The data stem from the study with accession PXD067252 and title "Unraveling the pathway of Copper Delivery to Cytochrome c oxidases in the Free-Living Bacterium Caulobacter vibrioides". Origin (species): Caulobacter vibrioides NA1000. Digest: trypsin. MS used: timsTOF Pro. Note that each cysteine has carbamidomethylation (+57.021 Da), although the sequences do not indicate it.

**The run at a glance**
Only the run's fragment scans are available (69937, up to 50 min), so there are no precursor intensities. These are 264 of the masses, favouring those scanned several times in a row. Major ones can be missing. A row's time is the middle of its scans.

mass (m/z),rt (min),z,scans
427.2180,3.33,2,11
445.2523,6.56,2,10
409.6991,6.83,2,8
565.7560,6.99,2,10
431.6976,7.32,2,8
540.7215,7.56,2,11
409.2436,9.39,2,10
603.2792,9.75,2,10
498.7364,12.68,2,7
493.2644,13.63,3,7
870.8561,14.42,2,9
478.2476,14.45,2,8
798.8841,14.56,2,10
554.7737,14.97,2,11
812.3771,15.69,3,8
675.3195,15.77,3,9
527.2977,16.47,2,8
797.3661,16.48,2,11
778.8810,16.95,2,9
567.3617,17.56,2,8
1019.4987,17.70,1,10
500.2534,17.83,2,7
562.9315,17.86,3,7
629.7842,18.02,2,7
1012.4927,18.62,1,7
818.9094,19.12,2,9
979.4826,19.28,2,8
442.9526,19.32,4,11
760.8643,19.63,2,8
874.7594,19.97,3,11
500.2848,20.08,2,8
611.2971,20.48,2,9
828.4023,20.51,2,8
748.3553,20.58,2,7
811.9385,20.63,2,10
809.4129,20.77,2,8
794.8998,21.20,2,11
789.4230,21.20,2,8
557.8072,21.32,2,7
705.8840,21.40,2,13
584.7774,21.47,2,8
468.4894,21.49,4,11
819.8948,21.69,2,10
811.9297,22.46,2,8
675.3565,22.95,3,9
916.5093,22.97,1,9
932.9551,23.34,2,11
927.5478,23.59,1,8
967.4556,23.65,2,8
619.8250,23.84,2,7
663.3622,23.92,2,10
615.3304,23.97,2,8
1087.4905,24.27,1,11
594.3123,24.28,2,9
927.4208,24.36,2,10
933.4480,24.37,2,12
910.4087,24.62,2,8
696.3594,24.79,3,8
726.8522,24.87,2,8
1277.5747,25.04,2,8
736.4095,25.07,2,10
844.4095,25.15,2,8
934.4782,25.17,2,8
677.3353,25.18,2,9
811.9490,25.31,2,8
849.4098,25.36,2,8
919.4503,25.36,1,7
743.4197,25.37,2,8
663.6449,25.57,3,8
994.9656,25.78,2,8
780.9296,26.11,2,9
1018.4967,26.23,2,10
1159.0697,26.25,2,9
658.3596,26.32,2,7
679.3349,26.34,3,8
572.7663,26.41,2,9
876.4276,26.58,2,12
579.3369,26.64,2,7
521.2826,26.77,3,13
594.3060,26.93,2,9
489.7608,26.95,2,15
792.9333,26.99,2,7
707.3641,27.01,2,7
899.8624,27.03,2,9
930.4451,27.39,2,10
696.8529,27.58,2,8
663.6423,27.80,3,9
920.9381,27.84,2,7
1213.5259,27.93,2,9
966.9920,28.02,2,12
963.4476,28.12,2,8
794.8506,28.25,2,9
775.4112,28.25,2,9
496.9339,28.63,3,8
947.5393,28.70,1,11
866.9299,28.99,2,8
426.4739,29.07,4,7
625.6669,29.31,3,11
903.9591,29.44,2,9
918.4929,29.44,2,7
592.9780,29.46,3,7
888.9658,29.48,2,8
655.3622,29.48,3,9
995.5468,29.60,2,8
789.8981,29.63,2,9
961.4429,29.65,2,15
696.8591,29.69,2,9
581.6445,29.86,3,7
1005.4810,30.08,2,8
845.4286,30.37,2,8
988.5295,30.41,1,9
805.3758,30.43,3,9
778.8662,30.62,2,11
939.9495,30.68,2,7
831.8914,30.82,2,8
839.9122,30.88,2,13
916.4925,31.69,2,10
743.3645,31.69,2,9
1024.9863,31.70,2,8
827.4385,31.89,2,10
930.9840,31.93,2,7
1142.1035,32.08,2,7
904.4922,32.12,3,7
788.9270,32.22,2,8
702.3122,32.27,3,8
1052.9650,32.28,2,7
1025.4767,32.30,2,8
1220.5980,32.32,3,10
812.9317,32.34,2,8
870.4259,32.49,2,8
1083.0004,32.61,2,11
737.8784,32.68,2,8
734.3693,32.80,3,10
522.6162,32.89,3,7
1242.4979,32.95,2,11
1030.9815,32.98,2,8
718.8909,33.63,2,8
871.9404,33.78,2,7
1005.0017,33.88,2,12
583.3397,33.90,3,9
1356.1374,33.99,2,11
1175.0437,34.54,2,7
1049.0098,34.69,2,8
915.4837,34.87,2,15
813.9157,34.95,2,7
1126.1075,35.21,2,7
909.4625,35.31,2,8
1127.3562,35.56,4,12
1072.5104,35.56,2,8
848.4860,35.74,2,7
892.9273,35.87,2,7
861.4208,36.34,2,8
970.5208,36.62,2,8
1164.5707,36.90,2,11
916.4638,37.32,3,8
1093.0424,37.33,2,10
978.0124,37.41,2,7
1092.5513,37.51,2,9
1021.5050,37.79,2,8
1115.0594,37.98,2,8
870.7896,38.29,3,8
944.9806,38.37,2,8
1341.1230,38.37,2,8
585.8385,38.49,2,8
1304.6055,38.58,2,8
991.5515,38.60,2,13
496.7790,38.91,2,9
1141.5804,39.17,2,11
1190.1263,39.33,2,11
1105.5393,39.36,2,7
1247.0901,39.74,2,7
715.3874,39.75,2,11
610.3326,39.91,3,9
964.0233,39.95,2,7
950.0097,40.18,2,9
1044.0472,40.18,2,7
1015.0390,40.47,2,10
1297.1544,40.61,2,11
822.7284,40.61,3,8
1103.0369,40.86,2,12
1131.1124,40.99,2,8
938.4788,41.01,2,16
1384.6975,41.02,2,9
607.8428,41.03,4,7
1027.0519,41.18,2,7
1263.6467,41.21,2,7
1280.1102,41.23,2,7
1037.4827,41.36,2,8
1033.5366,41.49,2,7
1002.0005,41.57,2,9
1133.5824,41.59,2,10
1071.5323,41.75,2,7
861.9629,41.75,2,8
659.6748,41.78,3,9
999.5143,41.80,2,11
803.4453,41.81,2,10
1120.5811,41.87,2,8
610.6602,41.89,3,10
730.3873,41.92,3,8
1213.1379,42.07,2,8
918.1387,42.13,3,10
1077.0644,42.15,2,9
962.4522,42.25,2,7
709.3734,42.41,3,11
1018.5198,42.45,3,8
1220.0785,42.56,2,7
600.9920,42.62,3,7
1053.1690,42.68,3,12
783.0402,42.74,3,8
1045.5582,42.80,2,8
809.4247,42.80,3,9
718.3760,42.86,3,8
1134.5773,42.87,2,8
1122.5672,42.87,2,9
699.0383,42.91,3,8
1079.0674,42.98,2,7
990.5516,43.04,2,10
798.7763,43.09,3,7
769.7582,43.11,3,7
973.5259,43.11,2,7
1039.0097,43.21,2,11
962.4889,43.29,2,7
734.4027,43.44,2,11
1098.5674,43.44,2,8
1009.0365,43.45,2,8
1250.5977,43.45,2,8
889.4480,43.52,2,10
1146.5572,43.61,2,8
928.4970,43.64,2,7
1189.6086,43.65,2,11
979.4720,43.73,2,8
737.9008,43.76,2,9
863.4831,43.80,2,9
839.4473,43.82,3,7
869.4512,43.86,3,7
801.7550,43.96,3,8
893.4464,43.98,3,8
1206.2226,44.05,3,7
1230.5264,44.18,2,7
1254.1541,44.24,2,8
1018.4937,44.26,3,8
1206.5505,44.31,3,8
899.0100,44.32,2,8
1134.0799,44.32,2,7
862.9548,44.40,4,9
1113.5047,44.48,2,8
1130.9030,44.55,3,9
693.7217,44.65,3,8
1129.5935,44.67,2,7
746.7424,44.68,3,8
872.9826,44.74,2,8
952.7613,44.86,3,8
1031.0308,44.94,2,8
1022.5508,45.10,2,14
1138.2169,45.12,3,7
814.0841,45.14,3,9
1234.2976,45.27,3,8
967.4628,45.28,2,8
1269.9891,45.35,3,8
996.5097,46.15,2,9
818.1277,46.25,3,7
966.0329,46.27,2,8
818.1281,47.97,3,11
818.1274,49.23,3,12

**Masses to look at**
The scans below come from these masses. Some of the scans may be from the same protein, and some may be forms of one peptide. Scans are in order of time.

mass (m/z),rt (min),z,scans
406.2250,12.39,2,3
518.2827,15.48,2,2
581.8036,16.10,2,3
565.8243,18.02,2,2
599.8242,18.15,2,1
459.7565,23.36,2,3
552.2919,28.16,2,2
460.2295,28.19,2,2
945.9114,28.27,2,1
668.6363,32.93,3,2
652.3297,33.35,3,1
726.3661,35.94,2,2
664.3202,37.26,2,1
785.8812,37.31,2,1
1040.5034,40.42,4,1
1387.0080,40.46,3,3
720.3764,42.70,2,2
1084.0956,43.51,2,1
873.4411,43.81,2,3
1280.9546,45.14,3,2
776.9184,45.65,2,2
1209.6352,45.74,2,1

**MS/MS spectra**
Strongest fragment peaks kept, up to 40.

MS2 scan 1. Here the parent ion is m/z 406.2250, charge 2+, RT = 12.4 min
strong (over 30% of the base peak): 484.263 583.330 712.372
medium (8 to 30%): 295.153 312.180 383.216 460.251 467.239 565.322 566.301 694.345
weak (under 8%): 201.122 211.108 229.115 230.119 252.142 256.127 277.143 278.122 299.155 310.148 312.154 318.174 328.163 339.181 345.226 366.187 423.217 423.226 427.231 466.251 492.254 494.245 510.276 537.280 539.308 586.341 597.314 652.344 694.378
Call: VEVTAHR (prob. 99%)
Protein: Protein FlbA (flbA, P21296)
Matched peaks:
312.18	y(2)
383.22	y(3)
484.26	y(4)
583.33	y(5)
712.37	y(6)
229.12	b(2)
295.15	y(2)-NH3
366.19	y(3)-NH3
466.25	y(4)-H2O
467.24	y(4)-NH3
565.32	y(5)-H2O
566.30	y(5)-NH3
211.11	b(2)-H2O
201.12	a(2)
310.15	internal TAH

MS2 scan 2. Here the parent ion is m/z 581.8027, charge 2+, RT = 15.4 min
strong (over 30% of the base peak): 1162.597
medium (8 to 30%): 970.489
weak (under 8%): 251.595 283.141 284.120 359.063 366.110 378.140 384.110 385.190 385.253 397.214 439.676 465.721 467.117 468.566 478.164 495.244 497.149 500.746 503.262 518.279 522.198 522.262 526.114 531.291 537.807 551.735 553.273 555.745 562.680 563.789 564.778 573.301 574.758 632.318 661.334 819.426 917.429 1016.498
Call: AREGAFGGNGVK (prob. 90%)
Protein: 3-hydroxybutyryl-CoA dehydratase (CCNA_02658, A0A0H3CCN9)
Matched peaks:
531.29	y(6)
632.32	b(6)
917.43	b(10)
1016.50	b(11)
661.33	y(7)-NH3
1162.60	precursor

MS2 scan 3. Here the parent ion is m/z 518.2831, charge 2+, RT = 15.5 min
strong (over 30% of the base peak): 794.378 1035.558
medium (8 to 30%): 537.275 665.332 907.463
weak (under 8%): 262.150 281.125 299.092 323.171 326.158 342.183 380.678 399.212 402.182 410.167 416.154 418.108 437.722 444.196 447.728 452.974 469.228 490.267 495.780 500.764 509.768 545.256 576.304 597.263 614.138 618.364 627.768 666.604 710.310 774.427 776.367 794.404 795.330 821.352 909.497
Call: KIEQFQSR (prob. 99%)
Protein: Tryptophan halogenase (CCNA_02897, A0A0H3CDD3)
Matched peaks:
262.15	y(2)
537.28	y(4)
665.33	y(5)
794.38	y(6)
907.46	y(7)
774.43	b(6)
776.37	y(6)-H2O
509.77	precursor-NH3²⁺
1035.56	precursor

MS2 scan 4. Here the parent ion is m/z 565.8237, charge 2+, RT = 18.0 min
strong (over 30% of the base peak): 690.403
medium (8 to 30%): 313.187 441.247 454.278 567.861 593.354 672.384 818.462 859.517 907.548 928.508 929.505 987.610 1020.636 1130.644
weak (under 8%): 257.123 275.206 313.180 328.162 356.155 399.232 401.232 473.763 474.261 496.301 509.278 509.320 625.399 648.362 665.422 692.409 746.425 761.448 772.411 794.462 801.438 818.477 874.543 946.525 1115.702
Call: IAQQPPHALR (prob. 99%)
Protein: 3-hydroxybutyryl-CoA dehydratase (CCNA_02658, A0A0H3CCN9)
Matched peaks:
496.30	y(4)
593.35	y(5)
690.40	y(6)
818.46	y(7)
946.53	y(8)
473.76	y(8)²⁺
509.28	y(9)²⁺
313.19	b(3)
441.25	b(4)
772.41	b(7)
801.44	y(7)-NH3
929.51	y(8)-NH3
1130.64	precursor
257.12	internal QQ
328.16	internal AQQ
474.26	y(8)²⁺ isotope

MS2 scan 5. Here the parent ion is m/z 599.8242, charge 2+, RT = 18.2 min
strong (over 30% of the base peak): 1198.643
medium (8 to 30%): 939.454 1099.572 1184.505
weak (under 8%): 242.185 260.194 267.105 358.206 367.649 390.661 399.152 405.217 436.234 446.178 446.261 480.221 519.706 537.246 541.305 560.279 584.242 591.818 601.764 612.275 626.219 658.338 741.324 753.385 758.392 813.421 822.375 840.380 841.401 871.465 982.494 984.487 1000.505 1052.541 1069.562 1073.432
Call: VVEGRPDADLK (prob. 99%)
Protein: Tryptophan halogenase (CCNA_02897, A0A0H3CDD3)
Matched peaks:
260.19	y(2)
446.26	y(4)
658.34	y(6)
871.47	y(8)
436.23	y(8)²⁺
1000.51	y(9)
1099.57	y(10)
541.31	b(5)
753.39	b(7)
939.45	b(9)
1052.54	b(10)
242.19	y(2)-H2O
982.49	y(9)-H2O
1198.64	precursor
399.15	internal PDAD

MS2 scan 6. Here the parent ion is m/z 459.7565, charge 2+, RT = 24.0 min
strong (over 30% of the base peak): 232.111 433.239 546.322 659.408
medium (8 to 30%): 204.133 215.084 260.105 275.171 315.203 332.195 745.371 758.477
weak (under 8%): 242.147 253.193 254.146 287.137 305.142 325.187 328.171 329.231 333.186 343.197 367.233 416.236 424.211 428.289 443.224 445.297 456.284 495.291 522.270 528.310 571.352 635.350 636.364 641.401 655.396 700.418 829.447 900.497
Call: CVILTGAGK (prob. 99%)
Protein: 3-hydroxybutyryl-CoA dehydratase (CCNA_02658, A0A0H3CCN9)
Matched peaks:
204.13	y(2)
275.17	y(3)
332.20	y(4)
433.24	y(5)
546.32	y(6)
659.41	y(7)
758.48	y(8)
260.11	b(2)
528.31	y(6)-H2O
641.40	y(7)-H2O
232.11	a(2)
343.20	internal LTGA

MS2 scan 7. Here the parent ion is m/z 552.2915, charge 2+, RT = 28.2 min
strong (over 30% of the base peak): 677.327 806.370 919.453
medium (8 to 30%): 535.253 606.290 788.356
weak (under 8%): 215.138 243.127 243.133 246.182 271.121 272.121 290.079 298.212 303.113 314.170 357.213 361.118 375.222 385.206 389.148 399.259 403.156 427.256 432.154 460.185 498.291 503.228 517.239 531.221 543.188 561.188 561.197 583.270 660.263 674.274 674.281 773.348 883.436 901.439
Call: AILEAACEVK (prob. 99%)
Protein: Pyruvate, phosphate dikinase (CCNA_01538, A0A0H3C7L8)
Matched peaks:
246.18	y(2)
375.22	y(3)
535.25	y(4)
606.29	y(5)
677.33	y(6)
806.37	y(7)
919.45	y(8)
298.21	b(3)
427.26	b(4)
498.29	b(5)
357.21	y(3)-H2O
517.24	y(4)-H2O
788.36	y(7)-H2O
901.44	y(8)-H2O
399.26	a(4)
215.14	internal LE-CO
243.13	internal LE
272.12	internal EAA
290.08	internal CE
303.11	internal AAC
314.17	internal LEA
361.12	internal ACE
385.21	internal LEAA
389.15	internal CEV
432.15	internal EAAC
460.19	internal ACEV

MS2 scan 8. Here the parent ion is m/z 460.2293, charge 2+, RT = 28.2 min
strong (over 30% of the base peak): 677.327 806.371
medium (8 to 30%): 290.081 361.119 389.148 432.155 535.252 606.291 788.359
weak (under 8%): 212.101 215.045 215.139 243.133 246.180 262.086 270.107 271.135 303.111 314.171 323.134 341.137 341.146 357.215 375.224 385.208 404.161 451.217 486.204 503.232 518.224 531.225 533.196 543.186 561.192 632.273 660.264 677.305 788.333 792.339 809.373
Relative to scan 7, this peptide measures about 184.12 Da lighter. Shared peaks include scan 7's y(2), y(3), y(4), y(5), y(6) and y(7). Shifted by that mass: that scan's b(4) to 243.13 (b(2) here), b(5) to 314.17 (b(3) here).
Call: LEAACEVK (prob. 99%)
Protein: Pyruvate, phosphate dikinase (CCNA_01538, A0A0H3C7L8)
Matched peaks:
246.18	y(2)
375.22	y(3)
535.25	y(4)
606.29	y(5)
677.33	y(6)
806.37	y(7)
243.13	b(2)
314.17	b(3)
385.21	b(4)
357.22	y(3)-H2O
518.22	y(4)-NH3
788.36	y(7)-H2O
215.14	a(2)
262.09	internal CE-CO
290.08	internal CE
303.11	internal AAC
361.12	internal ACE
389.15	internal CEV
432.16	internal EAAC

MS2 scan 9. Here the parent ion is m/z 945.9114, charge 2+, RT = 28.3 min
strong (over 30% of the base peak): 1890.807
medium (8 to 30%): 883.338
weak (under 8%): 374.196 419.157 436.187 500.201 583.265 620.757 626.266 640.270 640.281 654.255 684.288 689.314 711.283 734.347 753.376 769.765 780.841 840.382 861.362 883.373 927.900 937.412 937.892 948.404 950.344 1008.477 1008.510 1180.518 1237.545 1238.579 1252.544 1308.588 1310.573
Call: GICGEHGGDPASIGFCEK (prob. 90%)
Protein: Pyruvate, phosphate dikinase (CCNA_01538, A0A0H3C7L8)
Matched peaks:
436.19	y(3)
583.27	y(4)
640.28	y(5)
840.38	y(7)
1008.48	y(9)
1180.52	y(11)
1237.55	y(12)
780.84	y(15)²⁺
654.26	b(6)
711.28	b(7)
883.34	b(9)
626.27	b(13)²⁺
1308.59	b(14)
419.16	y(3)-NH3
937.41	precursor-NH3²⁺
1890.81	precursor

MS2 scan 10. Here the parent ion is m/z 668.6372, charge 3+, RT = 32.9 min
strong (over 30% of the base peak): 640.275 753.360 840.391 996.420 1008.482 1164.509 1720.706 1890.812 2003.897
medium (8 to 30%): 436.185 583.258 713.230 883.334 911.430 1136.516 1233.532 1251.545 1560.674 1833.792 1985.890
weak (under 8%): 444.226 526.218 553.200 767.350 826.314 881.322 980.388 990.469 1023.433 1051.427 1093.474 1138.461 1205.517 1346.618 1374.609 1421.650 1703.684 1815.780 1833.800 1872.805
Relative to scan 9, the neutral mass is about 113.08 Da heavier. The peaks in common include that scan's y(3), y(4), y(5), y(7) and y(9). Moved by the same mass: that scan's b(6) to 767.35 (b(7) here), b(9) to 996.42 (b(10) here), b(14) to 1421.65 (b(15) here).
Call: LGICGEHGGDPASIGFCEK (prob. 99%)
Protein: Pyruvate, phosphate dikinase (CCNA_01538, A0A0H3C7L8)
Matched peaks:
436.19	y(3)
583.26	y(4)
640.28	y(5)
753.36	y(6)
840.39	y(7)
911.43	y(8)
1008.48	y(9)
1374.61	y(13)
1560.67	y(15)
1720.71	y(16)
1833.79	y(17)
1890.81	y(18)
444.23	b(4)
767.35	b(7)
996.42	b(10)
1093.47	b(11)
1164.51	b(12)
1251.55	b(13)
1421.65	b(15)
990.47	y(9)-H2O
1703.68	y(16)-NH3
1815.78	y(17)-H2O
1872.81	y(18)-H2O
1233.53	b(13)-H2O
1346.62	b(14)-H2O
1136.52	a(12)
2003.90	precursor

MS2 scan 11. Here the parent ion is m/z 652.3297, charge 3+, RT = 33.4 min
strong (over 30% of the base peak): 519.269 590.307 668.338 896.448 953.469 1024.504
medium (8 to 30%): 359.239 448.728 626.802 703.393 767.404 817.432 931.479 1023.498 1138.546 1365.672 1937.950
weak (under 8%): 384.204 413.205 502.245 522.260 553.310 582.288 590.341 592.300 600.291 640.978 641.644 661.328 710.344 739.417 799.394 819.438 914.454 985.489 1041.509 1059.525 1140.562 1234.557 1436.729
Call: LARPDDVEGANNLACALR (prob. 99%)
Protein: Protein FlbA (flbA, P21296)
Matched peaks:
359.24	y(3)
519.27	y(4)
590.31	y(5)
703.39	y(6)
817.43	y(7)
931.48	y(8)
1059.53	y(10)
553.31	b(5)
668.34	b(6)
767.40	b(7)
384.20	b(7)²⁺
896.45	b(8)
448.73	b(8)²⁺
953.47	b(9)
1024.50	b(10)
1138.55	b(11)
626.80	b(12)²⁺
1365.67	b(13)
1436.73	b(14)
502.25	y(4)-NH3
914.45	y(8)-NH3
985.49	y(9)-NH3
710.34	b(14)-NH3²⁺

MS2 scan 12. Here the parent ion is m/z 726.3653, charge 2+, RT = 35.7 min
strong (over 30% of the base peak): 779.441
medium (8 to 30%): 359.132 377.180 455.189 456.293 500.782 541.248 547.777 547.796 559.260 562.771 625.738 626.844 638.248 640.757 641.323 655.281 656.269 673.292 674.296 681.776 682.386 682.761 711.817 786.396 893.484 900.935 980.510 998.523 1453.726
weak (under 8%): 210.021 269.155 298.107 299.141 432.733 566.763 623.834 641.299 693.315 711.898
Call: WGDLSNPPEPLAR (prob. 99%)
Protein: Tryptophan halogenase (CCNA_02897, A0A0H3CDD3)
Matched peaks:
456.29	y(4)
682.39	y(6)
779.44	y(7)
893.48	y(8)
980.51	y(9)
359.13	b(3)
673.29	b(6)
655.28	b(6)-H2O
656.27	b(6)-NH3

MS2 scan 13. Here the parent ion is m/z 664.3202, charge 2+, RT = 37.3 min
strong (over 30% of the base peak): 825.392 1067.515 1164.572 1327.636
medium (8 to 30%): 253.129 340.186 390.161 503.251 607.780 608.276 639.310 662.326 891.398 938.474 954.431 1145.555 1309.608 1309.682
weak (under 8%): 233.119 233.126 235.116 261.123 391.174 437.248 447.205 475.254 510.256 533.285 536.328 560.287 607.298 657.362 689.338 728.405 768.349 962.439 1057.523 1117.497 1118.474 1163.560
Call: YPEIYEMQVR (prob. 99%)
Protein: Pyruvate, phosphate dikinase (CCNA_01538, A0A0H3C7L8)
Matched peaks:
533.29	y(4)
662.33	y(5)
825.39	y(6)
938.47	y(7)
1067.52	y(8)
1164.57	y(9)
261.12	b(2)
390.16	b(3)
503.25	b(4)
233.13	a(2)
475.25	a(4)
1327.64	precursor
340.19	internal PEI

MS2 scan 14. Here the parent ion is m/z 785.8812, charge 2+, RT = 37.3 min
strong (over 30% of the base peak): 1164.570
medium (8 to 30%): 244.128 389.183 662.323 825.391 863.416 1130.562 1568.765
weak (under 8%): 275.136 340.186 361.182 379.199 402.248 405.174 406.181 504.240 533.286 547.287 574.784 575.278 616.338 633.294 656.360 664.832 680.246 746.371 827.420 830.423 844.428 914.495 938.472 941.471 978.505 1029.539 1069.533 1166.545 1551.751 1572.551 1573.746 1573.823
Against scan 13, the neutral mass is about 243.12 Da heavier. Shared peaks include that scan's y(4), y(5), y(6), y(7) and y(9). Moved by the same mass: scan 13's b(2) to 504.24 (b(5) here), b(3) to 633.29 (b(6) here), b(4) to 746.37 (b(7) here).
Call: GVSYPEIYEMQVR (prob. 99%)
Protein: Pyruvate, phosphate dikinase (CCNA_01538, A0A0H3C7L8)
Matched peaks:
402.25	y(3)
533.29	y(4)
662.32	y(5)
825.39	y(6)
938.47	y(7)
1164.57	y(9)
244.13	b(3)
504.24	b(5)
633.29	b(6)
746.37	b(7)
389.18	b(4)-H2O
340.19	internal PEI

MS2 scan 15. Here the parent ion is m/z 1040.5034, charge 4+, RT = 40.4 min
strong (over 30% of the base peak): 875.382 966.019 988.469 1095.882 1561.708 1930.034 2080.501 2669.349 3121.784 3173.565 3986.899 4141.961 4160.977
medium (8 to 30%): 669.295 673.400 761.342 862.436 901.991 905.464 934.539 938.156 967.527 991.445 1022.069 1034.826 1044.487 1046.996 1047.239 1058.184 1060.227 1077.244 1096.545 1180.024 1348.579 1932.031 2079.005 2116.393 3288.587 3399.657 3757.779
Call: GHIAILTLNRPDAMNALGAPGDGDQVAAACEAINDDQDIR (prob. 60%)
Protein: 3-hydroxybutyryl-CoA dehydratase (CCNA_02658, A0A0H3CCN9), if the peptide is right
Matched peaks:
761.34	y(6)
875.38	y(7)
988.47	y(8)
1348.58	y(11)
1930.03	b(19)
2669.35	b(27)

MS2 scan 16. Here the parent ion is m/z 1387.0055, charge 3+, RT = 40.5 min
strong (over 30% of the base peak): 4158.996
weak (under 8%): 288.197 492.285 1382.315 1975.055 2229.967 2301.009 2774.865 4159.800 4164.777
Call: GHIAILTLNRPDAMNALGAPGDGDQVAAACEAINDDQDIR (prob. 60%)
Protein: 3-hydroxybutyryl-CoA dehydratase (CCNA_02658, A0A0H3CCN9), if the peptide is right
Matched peaks:
288.20	y(2)
2229.97	y(21)
2301.01	y(22)
492.29	b(5)
4159.00	precursor

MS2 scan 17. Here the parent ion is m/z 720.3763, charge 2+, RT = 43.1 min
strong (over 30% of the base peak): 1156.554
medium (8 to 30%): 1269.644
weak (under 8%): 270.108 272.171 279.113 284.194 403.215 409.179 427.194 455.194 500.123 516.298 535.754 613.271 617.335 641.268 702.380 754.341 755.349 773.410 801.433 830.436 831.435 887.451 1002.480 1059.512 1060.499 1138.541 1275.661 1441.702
Call: GLIPGDGGAWLMPR (prob. 99%)
Protein: 3-hydroxybutyryl-CoA dehydratase (CCNA_02658, A0A0H3CCN9)
Matched peaks:
272.17	y(2)
403.22	y(3)
516.30	y(4)
702.38	y(5)
773.41	y(6)
830.44	y(7)
887.45	y(8)
1002.48	y(9)
1059.51	y(10)
1156.55	y(11)
1269.64	y(12)
284.19	b(3)
1138.54	y(11)-H2O
270.11	internal PGD

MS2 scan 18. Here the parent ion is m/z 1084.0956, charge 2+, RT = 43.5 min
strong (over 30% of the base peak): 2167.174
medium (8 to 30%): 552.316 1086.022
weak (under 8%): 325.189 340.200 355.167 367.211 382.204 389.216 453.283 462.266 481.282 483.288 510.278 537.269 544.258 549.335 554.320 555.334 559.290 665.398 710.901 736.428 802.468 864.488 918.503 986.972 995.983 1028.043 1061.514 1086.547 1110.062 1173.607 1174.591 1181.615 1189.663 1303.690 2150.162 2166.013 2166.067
Call: LPNGVALAQDSLVSTFAPAPAK (prob. 90%)
Protein: Tryptophan halogenase (CCNA_02897, A0A0H3CDD3)
Matched peaks:
483.29	y(5)
554.32	y(6)
1303.69	y(13)
325.19	b(3)
382.20	b(4)
481.28	b(5)
552.32	b(6)
665.40	b(7)
736.43	b(8)
864.49	b(9)
453.28	a(5)
2167.17	precursor

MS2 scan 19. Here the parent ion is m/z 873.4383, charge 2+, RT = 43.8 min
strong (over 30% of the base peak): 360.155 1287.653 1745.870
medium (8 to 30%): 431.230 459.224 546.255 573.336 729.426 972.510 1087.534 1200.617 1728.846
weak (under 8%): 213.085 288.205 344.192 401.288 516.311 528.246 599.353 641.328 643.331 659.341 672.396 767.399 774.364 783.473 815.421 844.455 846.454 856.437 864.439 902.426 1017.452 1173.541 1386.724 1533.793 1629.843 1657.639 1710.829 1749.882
Call: DPFVSLDQDGVGDLIR (prob. 99%)
Protein: Pyruvate, phosphate dikinase (CCNA_01538, A0A0H3C7L8)
Matched peaks:
288.21	y(2)
401.29	y(3)
516.31	y(4)
573.34	y(5)
729.43	y(7)
844.46	y(8)
972.51	y(9)
1087.53	y(10)
1200.62	y(11)
1287.65	y(12)
1386.72	y(13)
1533.79	y(14)
767.40	y(14)²⁺
213.09	b(2)
360.16	b(3)
459.22	b(4)
546.26	b(5)
659.34	b(6)
774.36	b(7)
902.43	b(8)
1017.45	b(9)
1173.54	b(11)
528.25	b(5)-H2O
641.33	b(6)-H2O
431.23	a(4)
864.44	precursor-H2O²⁺
1745.87	precursor

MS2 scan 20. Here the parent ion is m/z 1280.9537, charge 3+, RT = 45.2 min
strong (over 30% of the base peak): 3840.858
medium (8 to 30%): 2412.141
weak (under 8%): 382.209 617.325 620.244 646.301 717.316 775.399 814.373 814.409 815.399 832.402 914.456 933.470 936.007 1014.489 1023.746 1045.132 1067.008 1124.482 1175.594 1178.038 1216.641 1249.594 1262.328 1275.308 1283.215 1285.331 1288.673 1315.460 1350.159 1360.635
Call: SALESSASVLAQADVGASGIHPSVIADAMGDSASAEALER (prob. 60%)
Protein: Protein FlbA (flbA, P21296), if the peptide is right
Matched peaks:
617.33	y(5)
775.40	y(7)
933.47	y(9)
2412.14	y(25)
646.30	b(7)
832.40	b(9)
3840.86	precursor

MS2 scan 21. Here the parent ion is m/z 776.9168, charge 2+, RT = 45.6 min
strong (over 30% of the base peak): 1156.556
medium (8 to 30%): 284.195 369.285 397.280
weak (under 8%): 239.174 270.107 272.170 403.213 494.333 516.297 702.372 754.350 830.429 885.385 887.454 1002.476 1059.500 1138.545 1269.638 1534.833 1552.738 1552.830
Relative to scan 17, this peptide measures about 113.08 Da heavier. The peaks in common include scan 17's y(4), y(5), y(7), y(8), y(9), y(10), y(11) and y(12). Shifted by that mass: that scan's b(3) to 397.28 (b(4) here).
Call: LGLIPGDGGAWLMPR (prob. 99%)
Protein: 3-hydroxybutyryl-CoA dehydratase (CCNA_02658, A0A0H3CCN9)
Matched peaks:
272.17	y(2)
403.21	y(3)
516.30	y(4)
702.37	y(5)
830.43	y(7)
887.45	y(8)
1002.48	y(9)
1059.50	y(10)
1156.56	y(11)
1269.64	y(12)
284.20	b(3)
397.28	b(4)
494.33	b(5)
1138.55	y(11)-H2O
369.29	a(4)
1552.83	precursor
270.11	internal PGD

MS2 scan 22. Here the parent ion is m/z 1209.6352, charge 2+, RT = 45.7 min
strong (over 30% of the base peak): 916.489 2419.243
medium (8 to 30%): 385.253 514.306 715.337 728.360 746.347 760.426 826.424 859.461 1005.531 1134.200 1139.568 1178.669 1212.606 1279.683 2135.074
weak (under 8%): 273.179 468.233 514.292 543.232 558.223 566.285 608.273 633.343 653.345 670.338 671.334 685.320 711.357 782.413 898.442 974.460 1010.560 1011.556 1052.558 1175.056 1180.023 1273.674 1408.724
Call: AVLEEQGVALEYTVGTMIELPR (prob. 90%)
Protein: Pyruvate, phosphate dikinase (CCNA_01538, A0A0H3C7L8)
Matched peaks:
385.25	y(3)
514.29	y(4)
859.46	y(7)
916.49	y(8)
1279.68	y(11)
1408.72	y(12)
2135.07	y(19)
670.34	b(6)
826.42	b(8)
1010.56	b(10)
1011.56	b(10) isotope

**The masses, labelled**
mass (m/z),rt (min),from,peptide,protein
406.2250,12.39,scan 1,VEVTAHR,flbA
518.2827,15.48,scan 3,KIEQFQSR,Tryptophan halogenase (A0A0H3CDD3)
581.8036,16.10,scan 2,AREGAFGGNGVK,3-hydroxybutyryl-CoA dehydratase (A0A0H3CCN9)
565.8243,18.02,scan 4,IAQQPPHALR,3-hydroxybutyryl-CoA dehydratase (A0A0H3CCN9)
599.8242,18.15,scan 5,VVEGRPDADLK,Tryptophan halogenase (A0A0H3CDD3)
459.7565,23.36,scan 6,CVILTGAGK,3-hydroxybutyryl-CoA dehydratase (A0A0H3CCN9)
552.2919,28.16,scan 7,AILEAACEVK,"Pyruvate, phosphate dikinase (A0A0H3C7L8)"
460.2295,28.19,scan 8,LEAACEVK,"Pyruvate, phosphate dikinase (A0A0H3C7L8)"
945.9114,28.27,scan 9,GICGEHGGDPASIGFCEK,"Pyruvate, phosphate dikinase (A0A0H3C7L8)"
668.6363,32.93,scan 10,LGICGEHGGDPASIGFCEK,"Pyruvate, phosphate dikinase (A0A0H3C7L8)"
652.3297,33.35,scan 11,LARPDDVEGANNLACALR,flbA
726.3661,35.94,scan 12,WGDLSNPPEPLAR,Tryptophan halogenase (A0A0H3CDD3)
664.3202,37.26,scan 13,YPEIYEMQVR,"Pyruvate, phosphate dikinase (A0A0H3C7L8)"
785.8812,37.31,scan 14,GVSYPEIYEMQVR,"Pyruvate, phosphate dikinase (A0A0H3C7L8)"
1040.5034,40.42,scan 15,GHIAILTLNRPDAMNALGAPGDGDQVAAACEAINDDQDIR (uncertain),"3-hydroxybutyryl-CoA dehydratase (A0A0H3CCN9), if the peptide is right"
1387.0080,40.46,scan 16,GHIAILTLNRPDAMNALGAPGDGDQVAAACEAINDDQDIR (uncertain),"3-hydroxybutyryl-CoA dehydratase (A0A0H3CCN9), if the peptide is right"
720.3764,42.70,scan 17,GLIPGDGGAWLMPR,3-hydroxybutyryl-CoA dehydratase (A0A0H3CCN9)
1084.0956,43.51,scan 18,LPNGVALAQDSLVSTFAPAPAK,Tryptophan halogenase (A0A0H3CDD3)
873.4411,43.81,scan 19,DPFVSLDQDGVGDLIR,"Pyruvate, phosphate dikinase (A0A0H3C7L8)"
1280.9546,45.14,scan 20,SALESSASVLAQADVGASGIHPSVIADAMGDSASAEALER (uncertain),"flbA, if the peptide is right"
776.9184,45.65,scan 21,LGLIPGDGGAWLMPR,3-hydroxybutyryl-CoA dehydratase (A0A0H3CCN9)
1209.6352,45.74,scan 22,AVLEEQGVALEYTVGTMIELPR,"Pyruvate, phosphate dikinase (A0A0H3C7L8)"

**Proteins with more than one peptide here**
- Scans 1 and 11: 2 peptides of Protein FlbA (flbA, P21296). These scans cover residues 153-170 and 368-374 of its 596 residues. Scan 20 may belong here too.
- Scans 2, 4, 6, 17 and 21: 5 peptides of 3-hydroxybutyryl-CoA dehydratase (CCNA_02658, A0A0H3CCN9). These scans cover residues 50-58, 71-82, 142-156 and 204-213 of its 265 residues. Scans 15 and 16 may belong here too.
- Scans 3, 5, 12 and 18: 4 peptides of Tryptophan halogenase (CCNA_02897, A0A0H3CDD3). These scans cover residues 164-174, 197-218 and 291-311 of its 374 residues.
- Scans 7, 8, 9, 10, 13, 14, 19 and 22: 8 peptides of Pyruvate, phosphate dikinase (CCNA_01538, A0A0H3C7L8). These scans cover residues 690-712, 747-768, 818-833 and 848-866 of its 896 residues.